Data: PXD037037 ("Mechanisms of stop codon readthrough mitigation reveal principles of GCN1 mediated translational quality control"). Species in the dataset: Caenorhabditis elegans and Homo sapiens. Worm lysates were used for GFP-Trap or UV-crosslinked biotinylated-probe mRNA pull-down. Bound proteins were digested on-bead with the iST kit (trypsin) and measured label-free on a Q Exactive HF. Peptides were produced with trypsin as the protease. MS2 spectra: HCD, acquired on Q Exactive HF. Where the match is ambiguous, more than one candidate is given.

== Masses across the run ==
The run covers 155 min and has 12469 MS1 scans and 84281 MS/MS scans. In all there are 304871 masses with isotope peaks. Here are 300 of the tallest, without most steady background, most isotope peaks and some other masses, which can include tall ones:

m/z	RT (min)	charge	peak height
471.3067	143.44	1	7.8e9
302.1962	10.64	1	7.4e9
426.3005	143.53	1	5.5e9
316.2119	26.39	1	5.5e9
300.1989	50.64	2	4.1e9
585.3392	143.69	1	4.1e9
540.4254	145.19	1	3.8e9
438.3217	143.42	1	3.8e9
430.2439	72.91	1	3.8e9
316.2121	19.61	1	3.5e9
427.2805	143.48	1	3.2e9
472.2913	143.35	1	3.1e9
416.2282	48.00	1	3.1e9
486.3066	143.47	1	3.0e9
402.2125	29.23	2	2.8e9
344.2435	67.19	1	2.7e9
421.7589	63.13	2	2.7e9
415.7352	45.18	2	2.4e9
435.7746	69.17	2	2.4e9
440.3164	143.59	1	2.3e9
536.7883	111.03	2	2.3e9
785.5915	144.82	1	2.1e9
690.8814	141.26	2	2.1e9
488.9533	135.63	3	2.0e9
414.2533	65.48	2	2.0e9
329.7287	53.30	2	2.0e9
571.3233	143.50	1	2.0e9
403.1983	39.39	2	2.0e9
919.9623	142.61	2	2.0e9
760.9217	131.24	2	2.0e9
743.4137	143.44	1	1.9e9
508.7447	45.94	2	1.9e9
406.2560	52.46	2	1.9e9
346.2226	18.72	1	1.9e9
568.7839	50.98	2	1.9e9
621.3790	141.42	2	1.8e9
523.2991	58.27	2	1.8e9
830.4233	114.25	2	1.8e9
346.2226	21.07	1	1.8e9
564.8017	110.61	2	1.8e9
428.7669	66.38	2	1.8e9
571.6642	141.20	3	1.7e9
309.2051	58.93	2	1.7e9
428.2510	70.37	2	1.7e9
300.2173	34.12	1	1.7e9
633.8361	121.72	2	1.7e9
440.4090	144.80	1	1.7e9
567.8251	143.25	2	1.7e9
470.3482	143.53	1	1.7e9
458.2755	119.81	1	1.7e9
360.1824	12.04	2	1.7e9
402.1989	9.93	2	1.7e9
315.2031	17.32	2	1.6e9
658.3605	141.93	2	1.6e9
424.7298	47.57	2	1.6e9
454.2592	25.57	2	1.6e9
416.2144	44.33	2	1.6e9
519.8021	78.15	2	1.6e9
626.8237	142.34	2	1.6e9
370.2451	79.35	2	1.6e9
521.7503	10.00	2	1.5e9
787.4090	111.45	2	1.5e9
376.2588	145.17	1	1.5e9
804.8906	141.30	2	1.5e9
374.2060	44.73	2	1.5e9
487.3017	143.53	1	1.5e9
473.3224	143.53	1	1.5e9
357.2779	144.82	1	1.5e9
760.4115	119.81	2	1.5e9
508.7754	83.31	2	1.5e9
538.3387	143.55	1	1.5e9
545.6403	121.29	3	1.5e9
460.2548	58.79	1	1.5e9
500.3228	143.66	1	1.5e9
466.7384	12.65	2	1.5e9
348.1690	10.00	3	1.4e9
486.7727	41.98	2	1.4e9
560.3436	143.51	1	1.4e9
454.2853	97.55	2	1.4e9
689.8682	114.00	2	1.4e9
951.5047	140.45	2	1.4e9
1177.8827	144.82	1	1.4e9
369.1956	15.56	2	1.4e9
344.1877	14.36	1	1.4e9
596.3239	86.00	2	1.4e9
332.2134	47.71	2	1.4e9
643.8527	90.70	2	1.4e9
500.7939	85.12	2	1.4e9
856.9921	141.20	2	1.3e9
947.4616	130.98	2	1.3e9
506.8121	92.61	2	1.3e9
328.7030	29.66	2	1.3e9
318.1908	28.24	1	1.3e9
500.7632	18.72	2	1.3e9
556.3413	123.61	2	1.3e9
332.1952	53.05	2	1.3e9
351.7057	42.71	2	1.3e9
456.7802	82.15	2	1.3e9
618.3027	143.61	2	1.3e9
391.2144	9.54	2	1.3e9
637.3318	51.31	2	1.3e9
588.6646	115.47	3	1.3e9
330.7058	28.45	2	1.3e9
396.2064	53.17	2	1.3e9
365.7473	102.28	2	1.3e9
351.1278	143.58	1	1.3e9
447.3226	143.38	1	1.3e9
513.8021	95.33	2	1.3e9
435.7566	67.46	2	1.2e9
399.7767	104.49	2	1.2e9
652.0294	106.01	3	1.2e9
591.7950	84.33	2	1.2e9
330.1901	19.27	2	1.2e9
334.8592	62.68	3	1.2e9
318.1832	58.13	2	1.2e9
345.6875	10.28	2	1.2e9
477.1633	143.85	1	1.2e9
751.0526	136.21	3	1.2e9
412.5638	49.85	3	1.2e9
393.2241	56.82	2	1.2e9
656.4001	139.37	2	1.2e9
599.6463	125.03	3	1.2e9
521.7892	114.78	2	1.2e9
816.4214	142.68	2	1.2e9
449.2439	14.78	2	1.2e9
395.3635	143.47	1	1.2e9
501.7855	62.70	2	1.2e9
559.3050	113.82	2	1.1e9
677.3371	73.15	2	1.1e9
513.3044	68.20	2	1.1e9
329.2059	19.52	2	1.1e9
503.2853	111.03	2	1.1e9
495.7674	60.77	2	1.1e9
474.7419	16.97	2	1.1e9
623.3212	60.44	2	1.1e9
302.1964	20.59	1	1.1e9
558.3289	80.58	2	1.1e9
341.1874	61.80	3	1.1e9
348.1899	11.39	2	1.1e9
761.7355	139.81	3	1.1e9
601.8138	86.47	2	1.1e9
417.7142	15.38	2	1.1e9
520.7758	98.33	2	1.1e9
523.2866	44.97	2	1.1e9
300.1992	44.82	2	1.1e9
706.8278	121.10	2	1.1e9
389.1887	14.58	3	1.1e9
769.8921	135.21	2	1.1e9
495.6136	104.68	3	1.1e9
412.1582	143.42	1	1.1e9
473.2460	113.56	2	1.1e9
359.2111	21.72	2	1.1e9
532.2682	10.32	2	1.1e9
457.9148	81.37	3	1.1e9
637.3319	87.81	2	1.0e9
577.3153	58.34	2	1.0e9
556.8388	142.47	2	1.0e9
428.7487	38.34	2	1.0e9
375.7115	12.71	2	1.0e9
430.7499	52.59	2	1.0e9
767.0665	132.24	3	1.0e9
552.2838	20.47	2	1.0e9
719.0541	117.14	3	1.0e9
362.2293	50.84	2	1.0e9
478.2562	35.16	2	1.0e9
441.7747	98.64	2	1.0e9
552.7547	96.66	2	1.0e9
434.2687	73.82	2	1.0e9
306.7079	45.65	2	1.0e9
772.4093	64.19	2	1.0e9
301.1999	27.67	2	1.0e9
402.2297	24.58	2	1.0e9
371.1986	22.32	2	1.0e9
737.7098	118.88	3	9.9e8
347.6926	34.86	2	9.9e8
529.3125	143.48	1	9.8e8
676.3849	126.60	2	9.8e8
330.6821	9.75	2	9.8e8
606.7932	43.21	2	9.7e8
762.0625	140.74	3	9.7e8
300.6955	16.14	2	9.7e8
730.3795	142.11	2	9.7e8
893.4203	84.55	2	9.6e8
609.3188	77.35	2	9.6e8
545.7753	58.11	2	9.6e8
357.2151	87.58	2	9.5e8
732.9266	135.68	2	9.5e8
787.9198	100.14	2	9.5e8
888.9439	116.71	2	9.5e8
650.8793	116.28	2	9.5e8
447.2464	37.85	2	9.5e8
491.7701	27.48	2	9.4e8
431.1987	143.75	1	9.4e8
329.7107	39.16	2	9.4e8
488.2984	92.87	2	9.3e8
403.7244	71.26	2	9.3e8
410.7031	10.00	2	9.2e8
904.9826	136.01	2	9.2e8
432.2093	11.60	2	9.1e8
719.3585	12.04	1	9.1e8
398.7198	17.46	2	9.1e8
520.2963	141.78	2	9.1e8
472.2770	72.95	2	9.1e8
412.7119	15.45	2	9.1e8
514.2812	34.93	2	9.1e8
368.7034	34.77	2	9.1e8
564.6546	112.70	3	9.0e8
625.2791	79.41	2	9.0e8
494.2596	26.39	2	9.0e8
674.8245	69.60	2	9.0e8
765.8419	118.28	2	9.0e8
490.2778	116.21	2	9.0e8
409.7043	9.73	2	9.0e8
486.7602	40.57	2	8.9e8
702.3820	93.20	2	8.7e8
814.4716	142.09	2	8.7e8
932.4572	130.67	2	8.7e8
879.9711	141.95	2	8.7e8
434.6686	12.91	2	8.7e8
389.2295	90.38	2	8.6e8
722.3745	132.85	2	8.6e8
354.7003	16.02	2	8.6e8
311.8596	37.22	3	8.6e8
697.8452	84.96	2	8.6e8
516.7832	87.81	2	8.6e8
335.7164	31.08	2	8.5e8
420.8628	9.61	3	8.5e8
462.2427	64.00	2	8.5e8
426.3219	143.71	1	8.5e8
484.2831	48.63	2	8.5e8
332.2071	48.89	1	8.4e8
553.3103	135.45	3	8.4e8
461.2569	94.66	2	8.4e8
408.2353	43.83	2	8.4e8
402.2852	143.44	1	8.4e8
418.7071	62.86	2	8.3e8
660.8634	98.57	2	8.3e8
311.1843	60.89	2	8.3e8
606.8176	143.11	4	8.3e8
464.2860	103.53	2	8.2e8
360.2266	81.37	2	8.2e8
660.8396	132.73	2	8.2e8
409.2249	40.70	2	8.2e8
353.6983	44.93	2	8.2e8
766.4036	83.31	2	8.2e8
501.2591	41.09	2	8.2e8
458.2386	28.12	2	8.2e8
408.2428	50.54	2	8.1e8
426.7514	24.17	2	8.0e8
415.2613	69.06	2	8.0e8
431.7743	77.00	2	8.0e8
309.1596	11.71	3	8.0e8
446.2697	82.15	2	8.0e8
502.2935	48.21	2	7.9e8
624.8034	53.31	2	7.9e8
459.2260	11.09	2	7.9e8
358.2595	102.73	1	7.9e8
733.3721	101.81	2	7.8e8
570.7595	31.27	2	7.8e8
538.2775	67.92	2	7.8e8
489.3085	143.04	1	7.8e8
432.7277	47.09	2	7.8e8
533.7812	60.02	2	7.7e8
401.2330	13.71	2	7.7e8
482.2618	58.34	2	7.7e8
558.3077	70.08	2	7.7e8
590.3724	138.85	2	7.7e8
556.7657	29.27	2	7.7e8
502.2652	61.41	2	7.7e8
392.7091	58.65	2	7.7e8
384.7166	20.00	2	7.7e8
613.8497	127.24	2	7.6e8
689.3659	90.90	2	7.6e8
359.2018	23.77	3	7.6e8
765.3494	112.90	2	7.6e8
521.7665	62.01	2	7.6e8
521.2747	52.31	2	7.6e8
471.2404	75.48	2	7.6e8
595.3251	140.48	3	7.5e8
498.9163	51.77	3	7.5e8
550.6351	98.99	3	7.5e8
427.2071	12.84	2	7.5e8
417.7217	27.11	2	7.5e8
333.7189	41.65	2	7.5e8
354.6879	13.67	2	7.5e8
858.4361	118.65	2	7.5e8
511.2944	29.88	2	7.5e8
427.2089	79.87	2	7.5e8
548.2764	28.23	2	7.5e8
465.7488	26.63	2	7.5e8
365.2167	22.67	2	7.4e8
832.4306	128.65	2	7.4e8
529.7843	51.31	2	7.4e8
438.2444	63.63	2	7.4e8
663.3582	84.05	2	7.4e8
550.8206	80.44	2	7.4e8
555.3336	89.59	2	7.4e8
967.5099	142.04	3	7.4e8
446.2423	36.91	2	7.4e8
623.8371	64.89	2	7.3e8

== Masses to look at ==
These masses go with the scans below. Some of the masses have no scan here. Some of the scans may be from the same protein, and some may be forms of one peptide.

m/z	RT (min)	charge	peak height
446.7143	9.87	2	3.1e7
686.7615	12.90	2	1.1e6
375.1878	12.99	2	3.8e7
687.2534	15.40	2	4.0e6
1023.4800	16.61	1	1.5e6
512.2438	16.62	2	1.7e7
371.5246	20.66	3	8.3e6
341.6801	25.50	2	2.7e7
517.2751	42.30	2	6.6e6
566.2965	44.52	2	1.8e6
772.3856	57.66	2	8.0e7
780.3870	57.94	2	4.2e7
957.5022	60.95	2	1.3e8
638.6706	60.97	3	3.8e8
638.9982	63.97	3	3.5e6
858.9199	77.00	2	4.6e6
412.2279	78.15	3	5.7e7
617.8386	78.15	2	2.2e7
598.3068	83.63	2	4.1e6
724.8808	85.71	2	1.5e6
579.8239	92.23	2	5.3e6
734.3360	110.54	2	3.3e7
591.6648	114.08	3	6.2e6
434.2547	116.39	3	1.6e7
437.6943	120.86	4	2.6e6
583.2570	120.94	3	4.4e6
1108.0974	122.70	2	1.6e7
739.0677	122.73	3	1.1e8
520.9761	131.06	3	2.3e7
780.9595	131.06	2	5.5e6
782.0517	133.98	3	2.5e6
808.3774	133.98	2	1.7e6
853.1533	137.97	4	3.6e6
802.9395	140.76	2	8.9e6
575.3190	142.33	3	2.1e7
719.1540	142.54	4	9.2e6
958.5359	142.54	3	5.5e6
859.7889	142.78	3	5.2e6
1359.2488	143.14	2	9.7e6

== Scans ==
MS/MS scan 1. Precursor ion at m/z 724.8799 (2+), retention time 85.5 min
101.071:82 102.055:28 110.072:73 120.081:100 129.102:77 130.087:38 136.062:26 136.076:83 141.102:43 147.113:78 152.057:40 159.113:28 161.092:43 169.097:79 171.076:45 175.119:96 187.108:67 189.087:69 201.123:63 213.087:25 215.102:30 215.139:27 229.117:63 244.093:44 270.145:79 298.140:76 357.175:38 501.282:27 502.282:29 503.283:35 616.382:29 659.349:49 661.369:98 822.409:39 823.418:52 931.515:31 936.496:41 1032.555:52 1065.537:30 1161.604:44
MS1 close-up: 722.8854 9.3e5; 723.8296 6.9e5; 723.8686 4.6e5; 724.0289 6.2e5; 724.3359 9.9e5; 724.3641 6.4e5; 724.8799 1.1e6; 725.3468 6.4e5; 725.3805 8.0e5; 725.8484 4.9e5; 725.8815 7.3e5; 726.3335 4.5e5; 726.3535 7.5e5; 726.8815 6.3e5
Rank 1: TSVETTDVIQEVK (confident, 99%)
Ion assignments:
y1+ +K 147.113
y4+ +QEV 503.283
y8+ 931.515
y9+ +T 1032.555
y10+ +E 1161.604
b2+ +TS 189.087
y1-H2O+ 129.102
y1-NH3+ 130.087
b2-H2O+ 171.076
b3-H2O+ 270.145
a2+ 161.092
internal-QEV 357.175
imm(Q) 101.071
imm(E) 102.055

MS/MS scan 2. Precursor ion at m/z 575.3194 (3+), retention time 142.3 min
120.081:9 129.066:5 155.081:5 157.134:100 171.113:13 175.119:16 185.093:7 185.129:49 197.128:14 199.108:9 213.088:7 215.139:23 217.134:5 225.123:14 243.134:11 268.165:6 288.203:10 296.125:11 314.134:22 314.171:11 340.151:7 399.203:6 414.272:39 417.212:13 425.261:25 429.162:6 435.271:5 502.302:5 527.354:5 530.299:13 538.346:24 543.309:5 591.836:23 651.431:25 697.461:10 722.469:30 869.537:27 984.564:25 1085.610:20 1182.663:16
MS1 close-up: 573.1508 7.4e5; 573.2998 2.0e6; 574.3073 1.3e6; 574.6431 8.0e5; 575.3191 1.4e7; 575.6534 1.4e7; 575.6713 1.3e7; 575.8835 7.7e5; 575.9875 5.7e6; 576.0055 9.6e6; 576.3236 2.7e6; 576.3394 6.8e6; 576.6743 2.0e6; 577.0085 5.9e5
Rank 1: ALELDPTDFALLHLR (confident, 99%)
Ion assignments:
y1+ +R 175.119
y2+ +L 288.203
y3+ +H 425.261
y4+ +L 538.346
y5+ +L 651.431
y6+ +A 722.469
y7+ +F 869.537
y7++ 435.271
y8+ +D 984.564
y9+ +T 1085.610
y9++ 543.309
y10+ +P 1182.663
y10++ 591.836
b2+ +AL 185.129
b3+ +E 314.171
a2+ 157.134
internal-PT-CO 171.113
internal-DP-CO 185.093
internal-PT 199.108
internal-DP 213.088
internal-LE-CO 215.139
internal-LE-H2O 225.123
internal-LE 243.134
internal-DPT-H2O 296.125
internal-DPT 314.134
internal-DPTD 429.162
imm(F) 120.081

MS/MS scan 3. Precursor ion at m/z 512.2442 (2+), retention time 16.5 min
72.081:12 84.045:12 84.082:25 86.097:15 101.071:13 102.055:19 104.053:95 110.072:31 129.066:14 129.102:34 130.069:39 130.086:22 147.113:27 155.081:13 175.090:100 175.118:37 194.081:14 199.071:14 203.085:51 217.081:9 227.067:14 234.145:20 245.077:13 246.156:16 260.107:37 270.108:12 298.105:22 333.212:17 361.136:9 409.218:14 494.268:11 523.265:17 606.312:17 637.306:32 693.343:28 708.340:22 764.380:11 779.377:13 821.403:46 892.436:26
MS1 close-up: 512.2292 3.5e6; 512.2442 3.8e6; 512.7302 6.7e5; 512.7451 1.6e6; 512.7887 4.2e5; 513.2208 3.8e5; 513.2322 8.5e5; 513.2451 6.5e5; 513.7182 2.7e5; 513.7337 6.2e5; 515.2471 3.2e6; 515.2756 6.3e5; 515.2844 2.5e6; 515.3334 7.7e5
Rank 1: MAGASGSEVSK (confident, 99%)
Ion assignments:
y1+ +K 147.113
y2+ +S 234.145
y3+ +V 333.212
y6+ +GSE 606.312
y7+ +S 693.343
y8+ +A 764.380
y9+ +G 821.403
y10+ +A 892.436
b2+ +MA 203.085
b3+ +G 260.107
y1-H2O+ 129.102
y1-NH3+ 130.086
a2+ 175.090
internal-AG-CO 101.071
internal-AG 129.066
internal-SE-H2O 199.071
internal-SE 217.081
internal-SGSE 361.136
imm(V) 72.081
imm(E-H2O) 84.045
imm(K-NH3) 84.082
imm(E) 102.055
imm(M) 104.053

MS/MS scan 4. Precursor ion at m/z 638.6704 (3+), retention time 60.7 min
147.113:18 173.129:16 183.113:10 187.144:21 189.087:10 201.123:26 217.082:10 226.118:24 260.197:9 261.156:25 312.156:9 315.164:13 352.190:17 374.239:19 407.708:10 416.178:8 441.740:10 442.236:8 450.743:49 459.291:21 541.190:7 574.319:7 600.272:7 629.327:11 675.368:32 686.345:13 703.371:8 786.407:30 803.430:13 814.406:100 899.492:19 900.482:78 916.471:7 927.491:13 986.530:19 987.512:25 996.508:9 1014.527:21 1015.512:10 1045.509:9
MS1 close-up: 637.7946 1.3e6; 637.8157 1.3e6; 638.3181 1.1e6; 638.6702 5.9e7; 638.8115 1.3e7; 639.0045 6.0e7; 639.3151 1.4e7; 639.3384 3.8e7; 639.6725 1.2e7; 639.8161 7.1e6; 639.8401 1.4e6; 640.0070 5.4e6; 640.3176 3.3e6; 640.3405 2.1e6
Rank 1: TIREEGQISPQTDAQLK (confident, 99%)
Ion assignments:
y1+ +K 147.113
y2+ +L 260.197
y4+ +AQ 459.291
y5+ +D 574.319
y6+ +T 675.368
y7+ +Q 803.430
y8+ +P 900.482
y8++ 450.743
y9+ +S 987.512
b5+ 629.327
b5++ 315.164
b6+ +G 686.345
b7+ +Q 814.406
b7++ 407.708
b8+ +I 927.491
b9+ +S 1014.527
y7-NH3+ 786.407
y8-H2O++ 441.740
y8-NH3++ 442.236
b9-H2O+ 996.508
a2+ 187.144
a8+ 899.492
a9+ 986.530
internal-IS-CO 173.129
internal-IS-H2O 183.113
internal-TD-CO 189.087
internal-IS 201.123
internal-TD 217.082
internal-PQ 226.118
internal-QTDA 416.178

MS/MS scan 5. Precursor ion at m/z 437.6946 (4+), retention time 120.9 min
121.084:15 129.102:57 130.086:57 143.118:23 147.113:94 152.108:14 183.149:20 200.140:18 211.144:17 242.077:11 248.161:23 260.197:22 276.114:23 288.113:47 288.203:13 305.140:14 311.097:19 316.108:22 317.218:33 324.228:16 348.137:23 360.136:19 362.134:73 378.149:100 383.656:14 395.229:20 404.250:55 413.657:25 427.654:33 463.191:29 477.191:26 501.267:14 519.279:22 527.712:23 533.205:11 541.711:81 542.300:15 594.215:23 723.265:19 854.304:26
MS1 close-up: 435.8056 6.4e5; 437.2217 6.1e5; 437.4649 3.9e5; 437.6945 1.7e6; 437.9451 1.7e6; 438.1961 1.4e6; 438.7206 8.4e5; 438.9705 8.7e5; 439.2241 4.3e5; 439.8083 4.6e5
Rank 1: NIQAEEMVEFDSGIK with a calcium ion in place of two protons (+37.947 Da) (unlocalised) (fairly confident, 90%)
Ion assignments:
y1+ +K 147.113
y2+ +I 260.197
y3+ +G 317.218
y4+ +S 404.250
y5+ +D 519.279
b5+ 594.215
b6+ +E 723.265
b7+ +M 854.304
y1-H2O+ 129.102
y1-NH3+ 130.086
y5-H2O+ 501.267
a2+ 200.140

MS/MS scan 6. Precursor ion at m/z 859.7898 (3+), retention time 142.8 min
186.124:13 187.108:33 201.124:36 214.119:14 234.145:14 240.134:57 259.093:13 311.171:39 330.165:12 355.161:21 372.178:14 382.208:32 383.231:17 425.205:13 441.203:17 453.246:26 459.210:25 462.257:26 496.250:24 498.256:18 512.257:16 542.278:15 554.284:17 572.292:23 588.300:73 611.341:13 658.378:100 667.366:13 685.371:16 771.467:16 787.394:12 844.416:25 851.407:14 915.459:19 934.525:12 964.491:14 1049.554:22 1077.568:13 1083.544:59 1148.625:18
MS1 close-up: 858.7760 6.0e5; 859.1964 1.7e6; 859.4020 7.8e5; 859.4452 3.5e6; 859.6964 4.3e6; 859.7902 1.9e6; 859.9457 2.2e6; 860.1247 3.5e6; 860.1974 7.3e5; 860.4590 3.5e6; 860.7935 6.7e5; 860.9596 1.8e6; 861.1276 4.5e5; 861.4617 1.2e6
Rank 1: WSLQSVNVSDISLVDYIPVK(cm)EK (doubtful, 35%) or WSLQSVNVSDISLVDYIPVKEK(cm) (doubtful, 5%)
The doubt is over which residue is modified.
Ion assignments, taking the likeliest candidate:
y3+ +K(cm)EK 462.257
y5+ +PV 658.378
y6+ +I 771.467
y7+ +Y 934.525
y8+ +D 1049.554
y9+ +V 1148.625

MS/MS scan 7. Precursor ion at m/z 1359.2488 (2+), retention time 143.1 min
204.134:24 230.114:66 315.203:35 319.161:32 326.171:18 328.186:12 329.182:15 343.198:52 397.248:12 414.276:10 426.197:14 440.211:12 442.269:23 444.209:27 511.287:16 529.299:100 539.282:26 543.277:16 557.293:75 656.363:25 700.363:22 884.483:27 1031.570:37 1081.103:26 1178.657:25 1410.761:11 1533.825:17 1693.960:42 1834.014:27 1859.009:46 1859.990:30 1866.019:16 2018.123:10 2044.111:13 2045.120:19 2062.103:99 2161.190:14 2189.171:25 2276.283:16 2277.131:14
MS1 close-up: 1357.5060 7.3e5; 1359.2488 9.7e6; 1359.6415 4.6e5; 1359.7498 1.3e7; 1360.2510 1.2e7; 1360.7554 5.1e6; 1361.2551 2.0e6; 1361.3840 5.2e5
Rank 1: TGAIVDVPVGDGLLGRVVDALGNPIDGK (fairly confident, 90%)
Ion assignments:
y2+ +GK 204.134
y3+ +D 319.161
y5+ +PI 529.299
y7+ +GN 700.363
y9+ +AL 884.483
y14+ 1410.761
y17+ +GLL 1693.960
y19+ +GD 1866.019
y21++ +PV 1031.570
y22+ +V 2161.190
y22++ 1081.103
b3+ +TGA 230.114
b4+ +I 343.198
b5+ +V 442.269
b6+ +D 557.293
b7+ +V 656.363
b19+ 1834.014
b21+ +AL 2018.123
y5-H2O+ 511.287
y21-H2O+ 2044.111
y21-NH3+ 2045.120
b6-H2O+ 539.282
a4+ 315.203
internal-PID 326.171
internal-IVD 328.186
internal-PVGDG 426.197
internal-NPID 440.211

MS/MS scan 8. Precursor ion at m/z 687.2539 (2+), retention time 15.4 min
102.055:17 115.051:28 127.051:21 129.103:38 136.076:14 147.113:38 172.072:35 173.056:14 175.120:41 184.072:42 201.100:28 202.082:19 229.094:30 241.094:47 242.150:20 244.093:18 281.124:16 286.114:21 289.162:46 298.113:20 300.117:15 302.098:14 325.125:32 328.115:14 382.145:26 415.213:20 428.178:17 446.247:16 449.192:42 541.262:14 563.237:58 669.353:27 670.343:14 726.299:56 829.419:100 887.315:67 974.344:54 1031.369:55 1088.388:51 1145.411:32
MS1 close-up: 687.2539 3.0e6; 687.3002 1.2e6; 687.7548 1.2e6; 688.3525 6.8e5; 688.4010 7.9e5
Rank 1: GGGGGGGSC(cam)YN(deam)C(cam)GGR (tentative, 50%)
Ion assignments:
y1+ +R 175.120
y3+ +GG 289.162
y4+ +C(cam) 449.192
y7+ +C(cam)YN(deam) 887.315
y8+ +S 974.344
y9+ +G 1031.369
y10+ +G 1088.388
y11+ +G 1145.411
b2+ +GG 115.051
b3+ +G 172.072
b4+ +G 229.094
b5+ +G 286.114
b6-H2O+ 325.125
b7-H2O+ 382.145
a4+ 201.100
internal-GGS-H2O 184.072
internal-GGS 202.082
imm(Y) 136.076

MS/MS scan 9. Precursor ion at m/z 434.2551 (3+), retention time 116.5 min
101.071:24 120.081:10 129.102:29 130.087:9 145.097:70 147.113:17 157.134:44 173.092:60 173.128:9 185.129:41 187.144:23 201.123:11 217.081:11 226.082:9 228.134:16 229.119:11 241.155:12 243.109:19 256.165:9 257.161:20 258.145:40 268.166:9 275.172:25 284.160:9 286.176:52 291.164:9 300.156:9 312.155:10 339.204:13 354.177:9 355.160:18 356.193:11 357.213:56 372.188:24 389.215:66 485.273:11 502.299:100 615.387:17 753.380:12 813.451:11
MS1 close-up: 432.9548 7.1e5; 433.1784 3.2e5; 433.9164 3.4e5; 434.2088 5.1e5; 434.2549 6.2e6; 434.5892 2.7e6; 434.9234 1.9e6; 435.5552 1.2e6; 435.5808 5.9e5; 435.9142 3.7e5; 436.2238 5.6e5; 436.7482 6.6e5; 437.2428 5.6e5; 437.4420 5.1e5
Rank 1: TAIAIDTIINQK (confident, 99%)
Ion assignments:
y1+ +K 147.113
y2+ +Q 275.172
y3+ +N 389.215
y4+ +I 502.299
y5+ +I 615.387
b2+ +TA 173.092
b3+ +I 286.176
b4+ +A 357.213
y1-H2O+ 129.102
y1-NH3+ 130.087
y2-H2O+ 257.161
y2-NH3+ 258.145
y3-NH3+ 372.188
y4-NH3+ 485.273
y7-H2O+ 813.451
b3-H2O+ 268.166
b4-H2O+ 339.204
a2+ 145.097
internal-AI-CO 157.134
internal-AI 185.129
internal-ID-CO 201.123
internal-DT 217.081
internal-IN 228.134
internal-ID 229.119
internal-NQ 243.109
internal-AIA 256.165
internal-AID 300.156
internal-INQ 356.193
imm(Q) 101.071

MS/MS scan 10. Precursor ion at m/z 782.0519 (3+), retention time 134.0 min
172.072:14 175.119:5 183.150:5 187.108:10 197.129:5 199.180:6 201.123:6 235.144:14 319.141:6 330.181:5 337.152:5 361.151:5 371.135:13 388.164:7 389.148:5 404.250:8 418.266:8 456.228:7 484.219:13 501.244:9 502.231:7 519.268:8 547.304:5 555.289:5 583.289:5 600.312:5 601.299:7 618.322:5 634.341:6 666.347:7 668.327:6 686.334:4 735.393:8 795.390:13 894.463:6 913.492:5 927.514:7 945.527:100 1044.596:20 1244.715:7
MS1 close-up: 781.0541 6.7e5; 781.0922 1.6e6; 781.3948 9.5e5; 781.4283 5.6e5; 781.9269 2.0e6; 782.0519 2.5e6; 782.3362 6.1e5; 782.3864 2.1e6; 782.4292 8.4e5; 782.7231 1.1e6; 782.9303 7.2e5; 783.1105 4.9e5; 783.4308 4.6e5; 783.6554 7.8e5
Rank 1: VYGLK(cm)NIQAEEM(ox)VEFDSGIK (doubtful, 30%)
Ion assignments:
y4+ 404.250
y6+ +FD 666.347
y7+ +E 795.390
y8+ +V 894.463
a2+ 235.144

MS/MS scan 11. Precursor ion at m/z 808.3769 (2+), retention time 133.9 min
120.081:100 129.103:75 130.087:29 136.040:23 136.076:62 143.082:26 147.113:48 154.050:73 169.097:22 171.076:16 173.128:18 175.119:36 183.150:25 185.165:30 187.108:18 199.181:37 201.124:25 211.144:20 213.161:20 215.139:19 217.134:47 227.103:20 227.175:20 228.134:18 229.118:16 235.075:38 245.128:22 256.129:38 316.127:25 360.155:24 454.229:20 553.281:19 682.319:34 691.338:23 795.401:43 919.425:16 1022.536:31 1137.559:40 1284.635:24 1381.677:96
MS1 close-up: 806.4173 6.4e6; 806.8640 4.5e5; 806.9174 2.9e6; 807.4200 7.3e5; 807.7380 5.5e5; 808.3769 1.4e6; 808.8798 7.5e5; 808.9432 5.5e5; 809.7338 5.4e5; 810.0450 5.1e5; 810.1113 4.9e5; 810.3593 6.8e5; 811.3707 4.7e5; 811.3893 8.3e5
Rank 1: SM(ox)PFDNLLEQYSR (confident, 99%)
Ion assignments:
y1+ +R 175.119
y4+ +QYS 553.281
y5+ +E 682.319
y6+ +L 795.401
y8+ +NL 1022.536
y9+ +D 1137.559
y10+ +F 1284.635
y11+ +P 1381.677
y11++ 691.338
b2+ +SM(ox) 235.075
y2-NH3+ 245.128
b2-CH4SO+ 171.076
internal-LL-CO 199.181
internal-LL 227.175
internal-NL 228.134
internal-PFD 360.155
imm(F) 120.081
imm(Y) 136.076

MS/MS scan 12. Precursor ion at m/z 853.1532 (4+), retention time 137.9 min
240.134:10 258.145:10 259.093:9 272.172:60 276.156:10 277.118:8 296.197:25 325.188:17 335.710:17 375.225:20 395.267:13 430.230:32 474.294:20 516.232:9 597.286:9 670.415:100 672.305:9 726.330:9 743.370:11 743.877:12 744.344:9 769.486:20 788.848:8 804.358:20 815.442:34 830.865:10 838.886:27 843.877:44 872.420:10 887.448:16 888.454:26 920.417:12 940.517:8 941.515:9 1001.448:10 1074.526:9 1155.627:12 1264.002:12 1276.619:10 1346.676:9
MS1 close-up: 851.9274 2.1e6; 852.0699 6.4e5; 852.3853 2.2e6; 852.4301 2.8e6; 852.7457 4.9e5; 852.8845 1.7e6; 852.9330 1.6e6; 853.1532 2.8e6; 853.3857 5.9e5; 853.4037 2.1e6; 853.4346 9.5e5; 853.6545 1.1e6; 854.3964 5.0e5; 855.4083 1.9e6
Rank 1: EKEEVEQEFEEMETEDKEEEIVPVVVEK via the M+1 peak (fairly confident, 90%)
Ion assignments:
y2+ +EK 276.156
y3+ +V 375.225
y4+ +V 474.294
y6+ +PV 670.415
y6++ 335.710
y7+ +V 769.486
b2+ +EK 258.145
b4+ +EE 516.232
b6+ +VE 744.344
b8+ +QE 1001.448
b20++ 1264.002
b2-H2O+ 240.134
b5-H2O+ 597.286
b6-H2O+ 726.330
internal-VPV 296.197
internal-VPVV 395.267

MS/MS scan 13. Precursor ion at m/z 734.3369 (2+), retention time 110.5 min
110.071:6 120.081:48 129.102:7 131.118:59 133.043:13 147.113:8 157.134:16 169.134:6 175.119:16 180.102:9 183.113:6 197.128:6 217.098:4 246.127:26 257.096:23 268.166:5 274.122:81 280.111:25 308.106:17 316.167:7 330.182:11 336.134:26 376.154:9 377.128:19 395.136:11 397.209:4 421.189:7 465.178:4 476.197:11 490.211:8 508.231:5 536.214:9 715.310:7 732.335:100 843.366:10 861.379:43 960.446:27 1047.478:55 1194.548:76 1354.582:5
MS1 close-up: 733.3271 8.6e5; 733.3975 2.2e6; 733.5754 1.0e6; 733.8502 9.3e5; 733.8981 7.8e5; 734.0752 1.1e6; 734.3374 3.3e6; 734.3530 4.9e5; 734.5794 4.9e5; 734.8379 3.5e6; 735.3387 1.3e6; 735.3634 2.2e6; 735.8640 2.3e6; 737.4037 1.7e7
Rank 1: not identified

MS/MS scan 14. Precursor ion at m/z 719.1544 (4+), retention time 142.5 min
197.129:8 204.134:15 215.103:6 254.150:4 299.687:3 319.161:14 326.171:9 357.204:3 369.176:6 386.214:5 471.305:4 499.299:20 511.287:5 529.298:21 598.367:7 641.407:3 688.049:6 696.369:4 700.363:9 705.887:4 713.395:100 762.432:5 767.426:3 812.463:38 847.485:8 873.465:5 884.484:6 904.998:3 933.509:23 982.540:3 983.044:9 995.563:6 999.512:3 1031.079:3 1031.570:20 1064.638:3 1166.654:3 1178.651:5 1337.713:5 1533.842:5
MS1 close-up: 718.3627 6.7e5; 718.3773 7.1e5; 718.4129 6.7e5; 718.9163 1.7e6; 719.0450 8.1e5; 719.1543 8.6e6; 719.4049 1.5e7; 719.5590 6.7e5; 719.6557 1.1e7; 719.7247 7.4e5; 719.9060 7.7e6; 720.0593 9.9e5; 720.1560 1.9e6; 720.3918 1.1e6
Against scan 7, this peptide measures about 156.11 Da heavier. Shared peaks include that scan's y2+, y3+, y5+, y7+, y9+ and y21++. Shifted by that mass: that scan's b3+ to 386.214 (b4+ here), b4+ to 499.299 (b5+ here), b5+ to 598.367 (b6+ here), b6+ to 713.395 (b7+ here), b7+ to 812.463 (b8+ here).
Rank 1: RTGAIVDVPVGDGLLGRVVDALGNPIDGK (confident, 99%)
Ion assignments:
y2+ +GK 204.134
y3+ +D 319.161
y5+ +PI 529.298
y7+ +GN 700.363
y9+ +AL 884.484
y10+ +D 999.512
y14++ 705.887
y15++ +L 762.432
y17++ +GL 847.485
y18++ +D 904.998
y19++ +G 933.509
y20++ +V 983.044
y21++ +P 1031.570
y21+++ 688.049
b4+ 386.214
b5+ +I 499.299
b6+ +V 598.367
b6++ 299.687
b7+ +D 713.395
b7++ 357.204
b8+ +V 812.463
b20++ 995.563
b21++ +A 1031.079
y5-H2O+ 511.287
b7-NH3+ 696.369
a5+ 471.305
internal-VP 197.129
internal-VD 215.103
internal-PVG 254.150
internal-PID 326.171
internal-PVGD 369.176

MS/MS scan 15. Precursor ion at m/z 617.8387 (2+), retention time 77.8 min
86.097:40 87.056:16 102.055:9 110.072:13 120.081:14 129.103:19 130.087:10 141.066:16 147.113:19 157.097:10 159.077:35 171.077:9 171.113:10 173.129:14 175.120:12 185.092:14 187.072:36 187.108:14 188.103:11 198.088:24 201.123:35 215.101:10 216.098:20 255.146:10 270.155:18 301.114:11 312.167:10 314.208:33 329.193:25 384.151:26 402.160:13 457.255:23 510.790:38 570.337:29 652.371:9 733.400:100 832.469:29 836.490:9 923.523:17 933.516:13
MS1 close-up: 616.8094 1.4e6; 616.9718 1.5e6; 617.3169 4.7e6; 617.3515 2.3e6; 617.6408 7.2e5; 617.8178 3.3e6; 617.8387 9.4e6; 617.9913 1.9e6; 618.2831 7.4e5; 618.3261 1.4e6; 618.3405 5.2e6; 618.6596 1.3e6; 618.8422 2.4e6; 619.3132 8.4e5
Rank 1: VDPSAITKFEK (confident, 99%)
Ion assignments:
y1+ +K 147.113
y5+ 652.371
y7+ +AI 836.490
y8+ +S 923.523
y9++ +P 510.790
b2+ +VD 215.101
y1-H2O+ 129.103
y1-NH3+ 130.087
a2+ 187.108
imm(L/I) 86.097
imm(E) 102.055
imm(F) 120.081

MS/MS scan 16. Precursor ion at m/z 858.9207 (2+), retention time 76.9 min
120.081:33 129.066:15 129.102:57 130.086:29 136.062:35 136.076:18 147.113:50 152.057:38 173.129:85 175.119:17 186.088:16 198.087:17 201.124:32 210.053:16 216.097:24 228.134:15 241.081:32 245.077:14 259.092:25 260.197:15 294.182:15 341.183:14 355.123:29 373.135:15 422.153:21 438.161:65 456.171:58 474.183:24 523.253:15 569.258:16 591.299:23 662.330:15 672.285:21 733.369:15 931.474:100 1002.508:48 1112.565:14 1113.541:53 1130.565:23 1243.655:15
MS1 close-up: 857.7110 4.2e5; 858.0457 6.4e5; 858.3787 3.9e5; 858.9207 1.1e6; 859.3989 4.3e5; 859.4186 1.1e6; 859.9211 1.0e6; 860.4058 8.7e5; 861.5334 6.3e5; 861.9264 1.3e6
Rank 1: EENTIQAPTAASEDLK (confident, 99%)
Ion assignments:
y1+ +K 147.113
y2+ +L 260.197
y5+ +SED 591.299
y6+ +A 662.330
y7+ +A 733.369
y9+ +PT 931.474
y10+ +A 1002.508
y11+ +Q 1130.565
y12+ +I 1243.655
b2+ +EE 259.092
b3+ +N 373.135
b4+ +T 474.183
y1-H2O+ 129.102
y1-NH3+ 130.086
y11-H2O+ 1112.565
y11-NH3+ 1113.541
b2-H2O+ 241.081
b3-H2O+ 355.123
b4-H2O+ 456.171
b5-H2O+ 569.258
internal-NT-H2O 198.087
internal-NT 216.097
internal-ED 245.077
internal-APTA 341.183

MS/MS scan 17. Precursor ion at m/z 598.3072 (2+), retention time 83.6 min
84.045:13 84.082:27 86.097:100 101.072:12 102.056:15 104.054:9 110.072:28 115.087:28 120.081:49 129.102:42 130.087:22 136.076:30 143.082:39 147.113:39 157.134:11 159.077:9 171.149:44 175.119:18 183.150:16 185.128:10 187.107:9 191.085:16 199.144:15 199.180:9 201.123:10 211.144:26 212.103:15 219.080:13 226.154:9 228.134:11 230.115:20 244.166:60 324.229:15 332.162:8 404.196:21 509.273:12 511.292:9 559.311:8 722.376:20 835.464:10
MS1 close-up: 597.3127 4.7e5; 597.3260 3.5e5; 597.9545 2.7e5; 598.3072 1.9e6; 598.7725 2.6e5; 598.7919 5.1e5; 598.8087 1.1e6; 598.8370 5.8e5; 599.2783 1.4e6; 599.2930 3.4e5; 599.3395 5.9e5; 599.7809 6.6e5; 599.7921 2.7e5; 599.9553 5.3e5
Rank 1: AASMLYSEVPK (confident, 99%)
Ion assignments:
y1+ +K 147.113
y2+ +P 244.166
y5+ +SEV 559.311
y6+ +Y 722.376
y7+ +L 835.464
b2+ +AA 143.082
b3+ +S 230.115
y1-H2O+ 129.102
y1-NH3+ 130.087
y2-H2O+ 226.154
b3-H2O+ 212.103
a2+ 115.087
internal-AS 159.077
internal-SM-CO 191.085
internal-SM 219.080
internal-SML 332.162
imm(E-H2O) 84.045
imm(K-NH3) 84.082
imm(L/I) 86.097
imm(E) 102.056
imm(M) 104.054
imm(Y) 136.076

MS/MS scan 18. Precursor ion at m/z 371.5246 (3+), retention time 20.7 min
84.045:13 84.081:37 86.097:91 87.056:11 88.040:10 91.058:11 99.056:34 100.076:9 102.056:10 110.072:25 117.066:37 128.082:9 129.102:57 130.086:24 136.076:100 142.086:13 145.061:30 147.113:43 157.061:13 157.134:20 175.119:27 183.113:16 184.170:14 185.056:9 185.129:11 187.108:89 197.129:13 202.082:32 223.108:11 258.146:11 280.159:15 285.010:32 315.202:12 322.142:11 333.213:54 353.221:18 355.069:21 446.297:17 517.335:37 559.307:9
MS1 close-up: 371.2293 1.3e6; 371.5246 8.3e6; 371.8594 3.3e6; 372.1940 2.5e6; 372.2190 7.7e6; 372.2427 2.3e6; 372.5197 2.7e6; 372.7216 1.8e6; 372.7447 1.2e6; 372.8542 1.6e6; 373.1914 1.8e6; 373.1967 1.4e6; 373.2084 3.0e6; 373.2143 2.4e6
Rank 1: GSSNSYAIK(cm)K (leaning, 75%)
Ion assignments:
y1+ +K 147.113
y2+ +K(cm) 333.213
y3+ +I 446.297
y4+ +A 517.335
b2+ +GS 145.061
y1-H2O+ 129.102
y1-NH3+ 130.086
y2-H2O+ 315.202
a2+ 117.066
internal-AI-CO 157.134
internal-AI 185.129
internal-SN 202.082
internal-SYA 322.142
imm(K-NH3) 84.081
imm(L/I) 86.097
imm(N) 87.056
imm(Y) 136.076

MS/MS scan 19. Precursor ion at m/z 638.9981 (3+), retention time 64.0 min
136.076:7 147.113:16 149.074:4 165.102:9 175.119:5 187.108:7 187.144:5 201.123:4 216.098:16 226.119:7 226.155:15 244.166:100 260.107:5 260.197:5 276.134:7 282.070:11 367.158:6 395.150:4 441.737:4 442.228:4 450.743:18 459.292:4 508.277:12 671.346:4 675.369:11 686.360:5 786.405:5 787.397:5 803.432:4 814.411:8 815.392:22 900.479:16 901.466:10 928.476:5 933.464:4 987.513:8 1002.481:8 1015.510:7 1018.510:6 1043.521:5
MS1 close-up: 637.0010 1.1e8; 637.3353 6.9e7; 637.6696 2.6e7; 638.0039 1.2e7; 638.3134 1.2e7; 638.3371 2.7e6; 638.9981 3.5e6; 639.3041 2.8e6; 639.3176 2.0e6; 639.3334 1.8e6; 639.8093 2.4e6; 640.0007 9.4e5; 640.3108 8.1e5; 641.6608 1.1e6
Against scan 4, the neutral mass is about 0.98 Da heavier. The peaks in common include scan 4's y1+, y2+, y4+, y6+, y7+, y8+, y8++ and y9+. Shifted by that mass: scan 4's b7+ to 815.392, b8+ to 928.476, b9+ to 1015.510.
Rank 1: TIREEGQ(deam)ISPQTDAQLK (fairly confident, 95%)
Ion assignments:
y1+ +K 147.113
y2+ +L 260.197
y4+ +AQ 459.292
y6+ +TD 675.369
y7+ +Q 803.432
y8+ +P 900.479
y8++ 450.743
y9+ +S 987.513
b7+ 815.392
b8+ +I 928.476
b9+ +S 1015.510
b12++ +PQT 671.346
y7-NH3+ 786.405
y8-H2O++ 441.737
y8-NH3++ 442.228
a2+ 187.144
a7+ 787.397

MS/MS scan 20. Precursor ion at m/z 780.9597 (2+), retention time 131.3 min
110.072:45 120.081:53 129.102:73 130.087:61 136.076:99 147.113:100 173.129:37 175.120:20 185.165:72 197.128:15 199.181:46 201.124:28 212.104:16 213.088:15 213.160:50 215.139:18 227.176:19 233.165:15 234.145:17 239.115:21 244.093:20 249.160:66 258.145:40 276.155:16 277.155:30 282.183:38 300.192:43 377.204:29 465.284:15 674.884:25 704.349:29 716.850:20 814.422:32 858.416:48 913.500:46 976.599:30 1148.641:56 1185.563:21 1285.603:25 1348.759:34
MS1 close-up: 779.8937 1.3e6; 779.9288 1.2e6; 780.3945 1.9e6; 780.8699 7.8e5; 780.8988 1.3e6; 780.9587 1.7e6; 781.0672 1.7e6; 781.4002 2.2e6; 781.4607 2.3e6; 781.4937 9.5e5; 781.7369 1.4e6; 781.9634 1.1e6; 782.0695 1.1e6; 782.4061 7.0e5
Rank 1: VLSIGDGIARVYGLK (fairly confident, 90%)
Ion assignments:
y1+ +K 147.113
y9+ 976.599
y11+ +GD 1148.641
y13+ +SI 1348.759
y13++ 674.884
b2+ +VL 213.160
b3+ +S 300.192
y1-H2O+ 129.102
y1-NH3+ 130.087
b3-H2O+ 282.183
a2+ 185.165
internal-LS-CO 173.129
internal-LS 201.124
internal-SIG 258.145
imm(Y) 136.076

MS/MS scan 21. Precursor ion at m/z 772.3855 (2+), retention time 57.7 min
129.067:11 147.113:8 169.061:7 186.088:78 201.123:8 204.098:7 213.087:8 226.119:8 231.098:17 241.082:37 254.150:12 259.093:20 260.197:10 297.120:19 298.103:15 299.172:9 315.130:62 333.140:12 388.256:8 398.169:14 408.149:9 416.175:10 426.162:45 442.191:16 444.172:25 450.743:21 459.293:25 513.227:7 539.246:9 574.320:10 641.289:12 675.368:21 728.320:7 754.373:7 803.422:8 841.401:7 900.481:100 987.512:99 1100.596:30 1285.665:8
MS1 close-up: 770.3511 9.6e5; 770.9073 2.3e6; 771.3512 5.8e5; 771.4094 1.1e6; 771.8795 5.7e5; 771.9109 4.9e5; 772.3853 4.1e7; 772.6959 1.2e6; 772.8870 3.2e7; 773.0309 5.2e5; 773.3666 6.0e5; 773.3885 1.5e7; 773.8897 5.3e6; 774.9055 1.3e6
Against scan 4, this peptide measures about 370.23 Da lighter. The peaks in common include scan 4's y2+, y4+, y5+, y6+, y7+, y8+, y8++ and y9+. Moved by the same mass: scan 4's b5+ to 259.093 (b2+ here), b7+ to 444.172 (b4+ here).
Rank 1: EEGQISPQTDAQLK (confident, 99%)
Ion assignments:
y1+ +K 147.113
y2+ +L 260.197
y3+ +Q 388.256
y4+ +A 459.293
y5+ +D 574.320
y6+ +T 675.368
y7+ +Q 803.422
y8+ +P 900.481
y8++ 450.743
y9+ +S 987.512
y10+ +I 1100.596
y12+ +GQ 1285.665
b2+ +EE 259.093
b4+ +GQ 444.172
b2-H2O+ 241.082
b3-H2O+ 298.103
b4-H2O+ 426.162
b5-H2O+ 539.246
a2+ 231.098
a4+ 416.175
internal-GQ 186.088
internal-IS 201.123
internal-PQ 226.119
internal-EGQ-H2O 297.120
internal-GQI 299.172
internal-EGQ 315.130
internal-PQTD 442.191
internal-PQTDA 513.227
internal-PQTDAQ 641.289

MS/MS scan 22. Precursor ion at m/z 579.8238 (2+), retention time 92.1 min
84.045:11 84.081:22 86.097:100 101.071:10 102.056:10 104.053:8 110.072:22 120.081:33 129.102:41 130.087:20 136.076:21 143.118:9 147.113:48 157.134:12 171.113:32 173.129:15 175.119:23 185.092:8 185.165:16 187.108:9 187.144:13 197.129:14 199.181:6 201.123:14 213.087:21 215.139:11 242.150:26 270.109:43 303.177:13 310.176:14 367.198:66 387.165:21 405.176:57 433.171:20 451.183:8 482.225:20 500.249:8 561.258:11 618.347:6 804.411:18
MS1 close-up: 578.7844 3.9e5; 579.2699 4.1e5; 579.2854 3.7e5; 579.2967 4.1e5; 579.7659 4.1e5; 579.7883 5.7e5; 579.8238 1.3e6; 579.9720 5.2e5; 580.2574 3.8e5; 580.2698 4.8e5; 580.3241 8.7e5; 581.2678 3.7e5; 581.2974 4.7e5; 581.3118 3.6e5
Rank 1: LGALGEAESLAK (fairly confident, 90%)
Ion assignments:
y1+ +K 147.113
y6+ 618.347
y8+ +GE 804.411
b2+ +LG 171.113
b3+ +A 242.150
y1-H2O+ 129.102
y1-NH3+ 130.087
y2-NH3+ 201.123
a2+ 143.118
imm(E-H2O) 84.045
imm(K-NH3) 84.081
imm(L/I) 86.097
imm(E) 102.056

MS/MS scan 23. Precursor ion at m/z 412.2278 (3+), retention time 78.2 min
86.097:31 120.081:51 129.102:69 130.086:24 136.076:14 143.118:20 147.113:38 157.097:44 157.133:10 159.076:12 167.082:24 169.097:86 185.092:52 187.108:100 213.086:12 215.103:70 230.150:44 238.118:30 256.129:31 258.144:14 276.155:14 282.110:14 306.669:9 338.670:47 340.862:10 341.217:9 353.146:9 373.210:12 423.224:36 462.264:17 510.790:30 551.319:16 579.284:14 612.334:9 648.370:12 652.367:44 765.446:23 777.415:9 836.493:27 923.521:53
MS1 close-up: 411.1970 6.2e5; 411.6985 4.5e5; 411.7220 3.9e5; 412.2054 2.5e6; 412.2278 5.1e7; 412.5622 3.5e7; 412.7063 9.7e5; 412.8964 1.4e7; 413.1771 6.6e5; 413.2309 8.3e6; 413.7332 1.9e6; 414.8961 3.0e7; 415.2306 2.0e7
Same neutral mass as scan 15, in a different charge state and at about the same time. The peaks in common include that scan's b2+, y1+, y5+, y7+, y8+ and y9++.
Rank 1: VDPSAITKFEK (confident, 99%)
Ion assignments:
y1+ +K 147.113
y2+ +E 276.155
y3+ +F 423.224
y4+ +K 551.319
y5+ +T 652.367
y6+ +I 765.446
y7+ +A 836.493
y8+ +S 923.521
y8++ 462.264
y9++ +P 510.790
y9+++ 340.862
b2+ +VD 215.103
y1-H2O+ 129.102
y1-NH3+ 130.086
y2-H2O+ 258.144
a2+ 187.108
internal-PS-CO 157.097
internal-SA 159.076
internal-PS-H2O 167.082
internal-PS 185.092
internal-DP 213.086
internal-TK 230.150
internal-PSA-H2O 238.118
internal-PSA 256.129
internal-SAIT 373.210
imm(L/I) 86.097
imm(F) 120.081

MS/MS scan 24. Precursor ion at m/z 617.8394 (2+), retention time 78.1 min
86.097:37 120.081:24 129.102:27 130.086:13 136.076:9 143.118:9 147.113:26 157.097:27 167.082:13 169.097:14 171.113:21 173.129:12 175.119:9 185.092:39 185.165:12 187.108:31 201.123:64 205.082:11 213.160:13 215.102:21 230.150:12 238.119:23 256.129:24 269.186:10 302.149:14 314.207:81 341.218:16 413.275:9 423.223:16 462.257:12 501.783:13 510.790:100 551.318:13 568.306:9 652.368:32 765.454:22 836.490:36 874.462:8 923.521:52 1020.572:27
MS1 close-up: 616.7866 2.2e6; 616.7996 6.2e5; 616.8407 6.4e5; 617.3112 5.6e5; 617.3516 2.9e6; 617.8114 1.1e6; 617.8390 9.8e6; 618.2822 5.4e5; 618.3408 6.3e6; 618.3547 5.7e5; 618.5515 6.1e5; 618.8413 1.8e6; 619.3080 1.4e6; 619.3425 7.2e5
The same precursor as scan 15 and at about the same time. Shared peaks include that scan's b2+, y1+, y5+, y7+, y8+ and y9++.
Rank 1: VDPSAITKFEK (confident, 99%)
Ion assignments:
y1+ +K 147.113
y3+ +FE 423.223
y4+ +K 551.318
y5+ +T 652.368
y6+ +I 765.454
y7+ +A 836.490
y8+ +S 923.521
y8++ 462.257
y9+ +P 1020.572
y9++ 510.790
y10++ +D 568.306
b2+ +VD 215.102
y1-H2O+ 129.102
y1-NH3+ 130.086
y9-H2O++ 501.783
a2+ 187.108
internal-PS-CO 157.097
internal-PS-H2O 167.082
internal-PS 185.092
internal-TK 230.150
internal-PSA-H2O 238.119
internal-PSA 256.129
imm(L/I) 86.097
imm(F) 120.081

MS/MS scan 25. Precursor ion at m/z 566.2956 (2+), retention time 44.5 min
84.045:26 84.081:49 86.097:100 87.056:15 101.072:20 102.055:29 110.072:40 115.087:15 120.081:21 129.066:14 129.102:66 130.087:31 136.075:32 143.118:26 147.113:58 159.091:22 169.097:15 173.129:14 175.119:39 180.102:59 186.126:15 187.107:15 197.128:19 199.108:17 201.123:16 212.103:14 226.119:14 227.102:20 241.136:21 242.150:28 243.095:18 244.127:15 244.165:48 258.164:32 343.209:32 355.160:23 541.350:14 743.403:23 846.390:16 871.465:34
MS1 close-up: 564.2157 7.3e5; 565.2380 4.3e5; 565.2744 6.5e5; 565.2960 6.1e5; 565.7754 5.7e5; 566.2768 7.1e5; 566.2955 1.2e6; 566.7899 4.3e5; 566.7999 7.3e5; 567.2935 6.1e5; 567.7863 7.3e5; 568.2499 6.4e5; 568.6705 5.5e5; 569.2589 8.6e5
Rank 1: IM(ox)QSDVVPAR (confident, 98%)
Ion assignments:
y1+ +R 175.119
y3+ +PA 343.209
y5+ +VV 541.350
y7+ +SD 743.403
y8+ +Q 871.465
b2-CH4SO+ 197.128
imm(Q-NH3) 84.045
imm(L/I) 86.097
imm(Q) 101.072

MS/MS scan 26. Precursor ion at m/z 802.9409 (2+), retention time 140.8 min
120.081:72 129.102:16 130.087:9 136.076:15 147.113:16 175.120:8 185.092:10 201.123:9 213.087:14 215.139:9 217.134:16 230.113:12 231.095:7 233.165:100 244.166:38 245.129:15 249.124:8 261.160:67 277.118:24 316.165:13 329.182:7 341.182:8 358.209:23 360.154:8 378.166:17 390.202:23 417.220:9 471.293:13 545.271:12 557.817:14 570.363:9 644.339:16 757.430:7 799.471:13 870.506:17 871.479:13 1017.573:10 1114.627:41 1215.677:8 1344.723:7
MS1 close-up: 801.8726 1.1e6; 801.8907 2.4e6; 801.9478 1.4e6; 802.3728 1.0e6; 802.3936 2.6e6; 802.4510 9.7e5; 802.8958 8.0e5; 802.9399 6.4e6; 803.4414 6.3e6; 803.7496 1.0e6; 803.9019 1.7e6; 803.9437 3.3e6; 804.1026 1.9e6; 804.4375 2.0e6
Rank 1: IFETPFATQVLNPK (confident, 99%)
Ion assignments:
y1+ +K 147.113
y2+ +P 244.166
y3+ +N 358.209
y4+ +L 471.293
y5+ +V 570.363
y7+ +TQ 799.471
y8+ +A 870.506
y9+ +F 1017.573
y10+ +P 1114.627
y10++ 557.817
y11+ +T 1215.677
y12+ +E 1344.723
b2+ +IF 261.160
b3+ +E 390.202
y1-H2O+ 129.102
y1-NH3+ 130.087
y3-NH3+ 341.182
a2+ 233.165
internal-PF-CO 217.134
internal-TQ 230.113
internal-PF 245.129
internal-FE-CO 249.124
internal-FE 277.118
internal-PFA 316.165
internal-TQV 329.182
internal-FET-H2O 360.154
internal-FET 378.166
internal-PFATQ 545.271
internal-PFATQV 644.339
imm(F) 120.081

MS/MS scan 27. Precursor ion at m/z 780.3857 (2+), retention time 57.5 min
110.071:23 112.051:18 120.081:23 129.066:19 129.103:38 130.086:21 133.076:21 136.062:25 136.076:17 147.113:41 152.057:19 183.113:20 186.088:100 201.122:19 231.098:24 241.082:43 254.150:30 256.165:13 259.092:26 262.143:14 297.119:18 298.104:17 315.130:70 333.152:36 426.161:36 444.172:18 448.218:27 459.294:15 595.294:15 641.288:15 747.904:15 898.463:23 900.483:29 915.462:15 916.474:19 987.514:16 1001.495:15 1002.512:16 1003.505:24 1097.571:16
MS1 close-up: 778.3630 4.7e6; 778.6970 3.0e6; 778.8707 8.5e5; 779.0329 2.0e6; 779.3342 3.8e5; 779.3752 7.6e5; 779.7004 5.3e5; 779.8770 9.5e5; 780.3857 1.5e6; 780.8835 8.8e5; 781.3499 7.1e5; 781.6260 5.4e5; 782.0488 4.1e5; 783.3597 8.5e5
Rank 1: EEGQISP(ox)QTDAQLK (doubtful, 35%)
Ion assignments:
y1+ +K 147.113
y4+ +AQL 459.294
y8+ 916.474
y9+ +S 1003.505
b2+ +EE 259.092
b4+ +GQ 444.172
y1-H2O+ 129.103
y1-NH3+ 130.086
y8-H2O+ 898.463
b2-H2O+ 241.082
b3-H2O+ 298.104
b4-H2O+ 426.161
a2+ 231.098
internal-EGQ-H2O 297.119
internal-EGQ 315.130

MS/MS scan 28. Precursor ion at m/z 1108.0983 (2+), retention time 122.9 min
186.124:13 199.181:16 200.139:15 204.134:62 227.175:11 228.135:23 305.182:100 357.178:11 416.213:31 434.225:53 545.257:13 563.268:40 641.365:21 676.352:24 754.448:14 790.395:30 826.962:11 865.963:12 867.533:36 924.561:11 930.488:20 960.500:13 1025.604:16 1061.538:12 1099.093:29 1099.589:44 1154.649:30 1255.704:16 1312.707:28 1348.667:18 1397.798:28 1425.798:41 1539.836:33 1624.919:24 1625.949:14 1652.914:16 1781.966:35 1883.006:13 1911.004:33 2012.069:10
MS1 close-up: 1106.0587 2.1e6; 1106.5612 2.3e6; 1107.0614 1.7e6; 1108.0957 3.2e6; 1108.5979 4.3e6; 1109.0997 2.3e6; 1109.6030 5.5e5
Rank 1: ILEERILGTETGINLEETGK (confident, 99%)
Ion assignments:
y2+ +GK 204.134
y3+ +T 305.182
y4+ +E 434.225
y5+ +E 563.268
y6+ +L 676.352
y7+ +N 790.395
y9+ +GI 960.500
y10+ +T 1061.538
y13+ +GTE 1348.667
y16++ +RIL 865.963
y17++ +E 930.488
b2+ +IL 227.175
b5+ +EER 641.365
b6+ +I 754.448
b7+ +L 867.533
b8+ +G 924.561
b9+ +T 1025.604
b10+ +E 1154.649
b11+ +T 1255.704
b12+ +G 1312.707
b13+ +I 1425.798
b14+ +N 1539.836
b15+ +L 1652.914
b15++ 826.962
b16+ +E 1781.966
b17+ +E 1911.004
b18+ +T 2012.069
y2-H2O+ 186.124
y4-H2O+ 416.213
y5-H2O+ 545.257
a2+ 199.181
a13+ 1397.798
a15+ 1624.919
a17+ 1883.006
precursor-H2O++ 1099.093
precursor-NH3++ 1099.589
internal-IN-CO 200.139
internal-IN 228.135
internal-NLE 357.178

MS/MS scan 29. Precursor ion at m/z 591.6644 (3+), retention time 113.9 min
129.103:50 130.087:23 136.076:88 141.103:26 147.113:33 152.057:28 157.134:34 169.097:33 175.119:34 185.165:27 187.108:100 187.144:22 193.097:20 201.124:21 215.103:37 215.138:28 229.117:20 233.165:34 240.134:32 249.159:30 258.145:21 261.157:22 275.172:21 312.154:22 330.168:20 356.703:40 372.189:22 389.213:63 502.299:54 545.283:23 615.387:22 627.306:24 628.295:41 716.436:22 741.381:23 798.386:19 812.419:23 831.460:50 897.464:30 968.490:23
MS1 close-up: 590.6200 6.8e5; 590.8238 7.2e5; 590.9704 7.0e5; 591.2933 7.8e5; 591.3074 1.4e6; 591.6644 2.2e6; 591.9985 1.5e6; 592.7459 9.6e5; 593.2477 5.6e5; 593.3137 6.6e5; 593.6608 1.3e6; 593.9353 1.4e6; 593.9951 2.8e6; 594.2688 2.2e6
Rank 1: QTGK(cm)TAIAIDTIINQK (doubtful, 35%)
Ion assignments:
y1+ +K 147.113
y2+ +Q 275.172
y3+ +N 389.213
y4+ +I 502.299
y5+ +I 615.387
y6+ +T 716.436
y7+ +D 831.460
y1-H2O+ 129.103
y1-NH3+ 130.087
y2-NH3+ 258.145
y3-NH3+ 372.189
b6-H2O+ 627.306
b6-NH3+ 628.295
b7-NH3+ 741.381
b8-NH3+ 812.419
internal-IDT-H2O 312.154
internal-IDT 330.168

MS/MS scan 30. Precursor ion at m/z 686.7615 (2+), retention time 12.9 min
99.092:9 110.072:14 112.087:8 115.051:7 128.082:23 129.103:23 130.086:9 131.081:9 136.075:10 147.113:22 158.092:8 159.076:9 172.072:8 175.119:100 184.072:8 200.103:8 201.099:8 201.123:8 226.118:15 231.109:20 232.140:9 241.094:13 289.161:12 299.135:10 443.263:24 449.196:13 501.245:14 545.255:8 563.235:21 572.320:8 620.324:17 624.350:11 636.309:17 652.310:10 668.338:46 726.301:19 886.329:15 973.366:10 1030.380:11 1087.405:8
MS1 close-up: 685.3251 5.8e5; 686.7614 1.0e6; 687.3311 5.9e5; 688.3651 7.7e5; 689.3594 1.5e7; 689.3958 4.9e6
Rank 1: GGGGGGGSC(cam)YNC(cam)GGR (confident, 99%)
Ion assignments:
y1+ +R 175.119
y2+ +G 232.140
y3+ +G 289.161
y4+ +C(cam) 449.196
y5+ +N 563.235
y6+ +Y 726.301
y7+ +C(cam) 886.329
y8+ +S 973.366
y9+ +G 1030.380
y10+ +G 1087.405
b2+ +GG 115.051
b3+ +G 172.072
y1-NH3+ 158.092
imm(R-NH3) 112.087
imm(Y) 136.075

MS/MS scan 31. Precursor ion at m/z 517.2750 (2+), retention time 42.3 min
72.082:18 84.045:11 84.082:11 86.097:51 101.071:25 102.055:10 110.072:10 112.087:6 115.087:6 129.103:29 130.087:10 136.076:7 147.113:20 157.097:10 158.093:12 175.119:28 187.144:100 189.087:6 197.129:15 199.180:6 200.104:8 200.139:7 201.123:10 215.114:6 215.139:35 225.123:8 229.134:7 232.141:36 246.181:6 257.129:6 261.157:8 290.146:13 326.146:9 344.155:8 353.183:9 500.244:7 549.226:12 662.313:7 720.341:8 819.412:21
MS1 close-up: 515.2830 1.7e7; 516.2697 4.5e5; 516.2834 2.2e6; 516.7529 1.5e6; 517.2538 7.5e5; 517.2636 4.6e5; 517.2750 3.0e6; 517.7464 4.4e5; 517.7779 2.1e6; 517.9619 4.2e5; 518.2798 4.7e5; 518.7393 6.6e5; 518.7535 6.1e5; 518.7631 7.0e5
Rank 1: TIVEEDTVK (confident, 99%)
Ion assignments:
y1+ +K 147.113
y2+ +V 246.181
y6+ 720.341
y7+ +V 819.412
b2+ +TI 215.139
y1-H2O+ 129.103
y1-NH3+ 130.087
b2-H2O+ 197.129
a2+ 187.144
internal-TV 201.123
imm(V) 72.082
imm(E-H2O) 84.045
imm(K-NH3) 84.082
imm(L/I) 86.097
imm(E) 102.055

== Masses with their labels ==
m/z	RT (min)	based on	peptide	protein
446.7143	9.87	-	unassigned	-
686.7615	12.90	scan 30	GGGGGGGSC(cam)YNC(cam)GGR	CCHC-type domain-containing protein (Q966I7)
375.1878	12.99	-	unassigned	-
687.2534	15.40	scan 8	GGGGGGGSC(cam)YN(deam)C(cam)GGR (uncertain)	CCHC-type domain-containing protein (Q966I7), if the peptide is right
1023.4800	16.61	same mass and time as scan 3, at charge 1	MAGASGSEVSK	atp-1
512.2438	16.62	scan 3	MAGASGSEVSK	atp-1
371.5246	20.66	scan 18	GSSNSYAIK(cm)K (uncertain)	rps-5 (or a close relative), if the peptide is right
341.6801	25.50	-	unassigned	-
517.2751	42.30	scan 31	TIVEEDTVK	set-18
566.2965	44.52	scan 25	IM(ox)QSDVVPAR	a variant or close relative of gst-27
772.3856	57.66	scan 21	EEGQISPQTDAQLK	atp-1
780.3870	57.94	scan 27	EEGQISP(ox)QTDAQLK (only a guess)	atp-1, if the peptide is right
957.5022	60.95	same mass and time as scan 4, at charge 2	TIREEGQISPQTDAQLK	atp-1
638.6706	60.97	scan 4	TIREEGQISPQTDAQLK	atp-1
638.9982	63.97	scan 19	TIREEGQ(deam)ISPQTDAQLK	atp-1
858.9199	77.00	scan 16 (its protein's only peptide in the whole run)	EENTIQAPTAASEDLK	Fanconi anemia group I protein (P90790) (rests on one peptide)
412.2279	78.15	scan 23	VDPSAITKFEK	atp-1
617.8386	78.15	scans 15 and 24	VDPSAITKFEK	atp-1
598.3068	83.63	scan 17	AASMLYSEVPK	rmd-1
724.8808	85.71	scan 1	TSVETTDVIQEVK	ergi-3
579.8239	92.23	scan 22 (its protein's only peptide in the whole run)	LGALGEAESLAK	Uncharacterized protein (Q22669) (rests on one peptide)
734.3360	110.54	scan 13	unassigned	-
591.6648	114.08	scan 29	QTGK(cm)TAIAIDTIINQK (only a guess)	atp-1, if the peptide is right
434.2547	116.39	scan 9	TAIAIDTIINQK	atp-1
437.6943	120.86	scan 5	NIQAEEMVEFDSGIK and a calcium ion in place of two protons (+37.947 Da), position not fixed by the fragments	atp-1
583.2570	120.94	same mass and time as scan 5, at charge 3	NIQAEEMVEFDSGIK and a calcium ion in place of two protons (+37.947 Da), position not fixed by the fragments	atp-1
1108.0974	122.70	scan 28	ILEERILGTETGINLEETGK	atp-1
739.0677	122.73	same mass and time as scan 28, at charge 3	ILEERILGTETGINLEETGK	atp-1
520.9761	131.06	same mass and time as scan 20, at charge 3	VLSIGDGIARVYGLK	atp-1
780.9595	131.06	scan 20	VLSIGDGIARVYGLK	atp-1
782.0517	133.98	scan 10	VYGLK(cm)NIQAEEM(ox)VEFDSGIK (only a guess)	atp-1, if the peptide is right
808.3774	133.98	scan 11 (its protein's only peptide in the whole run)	SM(ox)PFDNLLEQYSR	mmaa-1 (rests on one peptide)
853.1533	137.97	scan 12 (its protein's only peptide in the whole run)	EKEEVEQEFEEMETEDKEEEIVPVVVEK via the M+1 peak	Fanconi anemia group I protein (P90790) (rests on one peptide)
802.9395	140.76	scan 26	IFETPFATQVLNPK	set-18
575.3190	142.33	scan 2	ALELDPTDFALLHLR	rmd-1
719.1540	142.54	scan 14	RTGAIVDVPVGDGLLGRVVDALGNPIDGK	atp-1
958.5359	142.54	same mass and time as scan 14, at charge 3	RTGAIVDVPVGDGLLGRVVDALGNPIDGK	atp-1
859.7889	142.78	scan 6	WSLQSVNVSDISLVDYIPVK(cm)EK (only a guess)	rps-5, if the peptide is right
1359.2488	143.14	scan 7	TGAIVDVPVGDGLLGRVVDALGNPIDGK	atp-1

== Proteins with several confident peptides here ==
- Scans 2 and 17: 2 peptides of Regulator of microtubule dynamics protein 1 (rmd-1, P34560). These scans cover residues 114-128 and 145-155 of its 226 residues.
- Scans 3, 4, 5, 7, 9, 14, 15, 19, 20, 21, 23, 24 and 28: 10 peptides of ATP synthase subunit alpha, mitochondrial (atp-1, Q9XXK1). These scans cover residues 28-88, 118-146, 204-215, 484-494 and 510-526 of its 538 residues. Scans 10, 27 and 29 may belong here too.
- Scans 12 and 16: 2 peptides of Fanconi anemia group I protein (CELE_D2030.3, P90790). These scans cover residues 406-449 of its 508 residues.
- Scans 26 and 31: 2 peptides of Histone-lysine N-methyltransferase set-18 (set-18, Q8I4F7). These scans cover residues 31-44 and 312-320 of its 507 residues.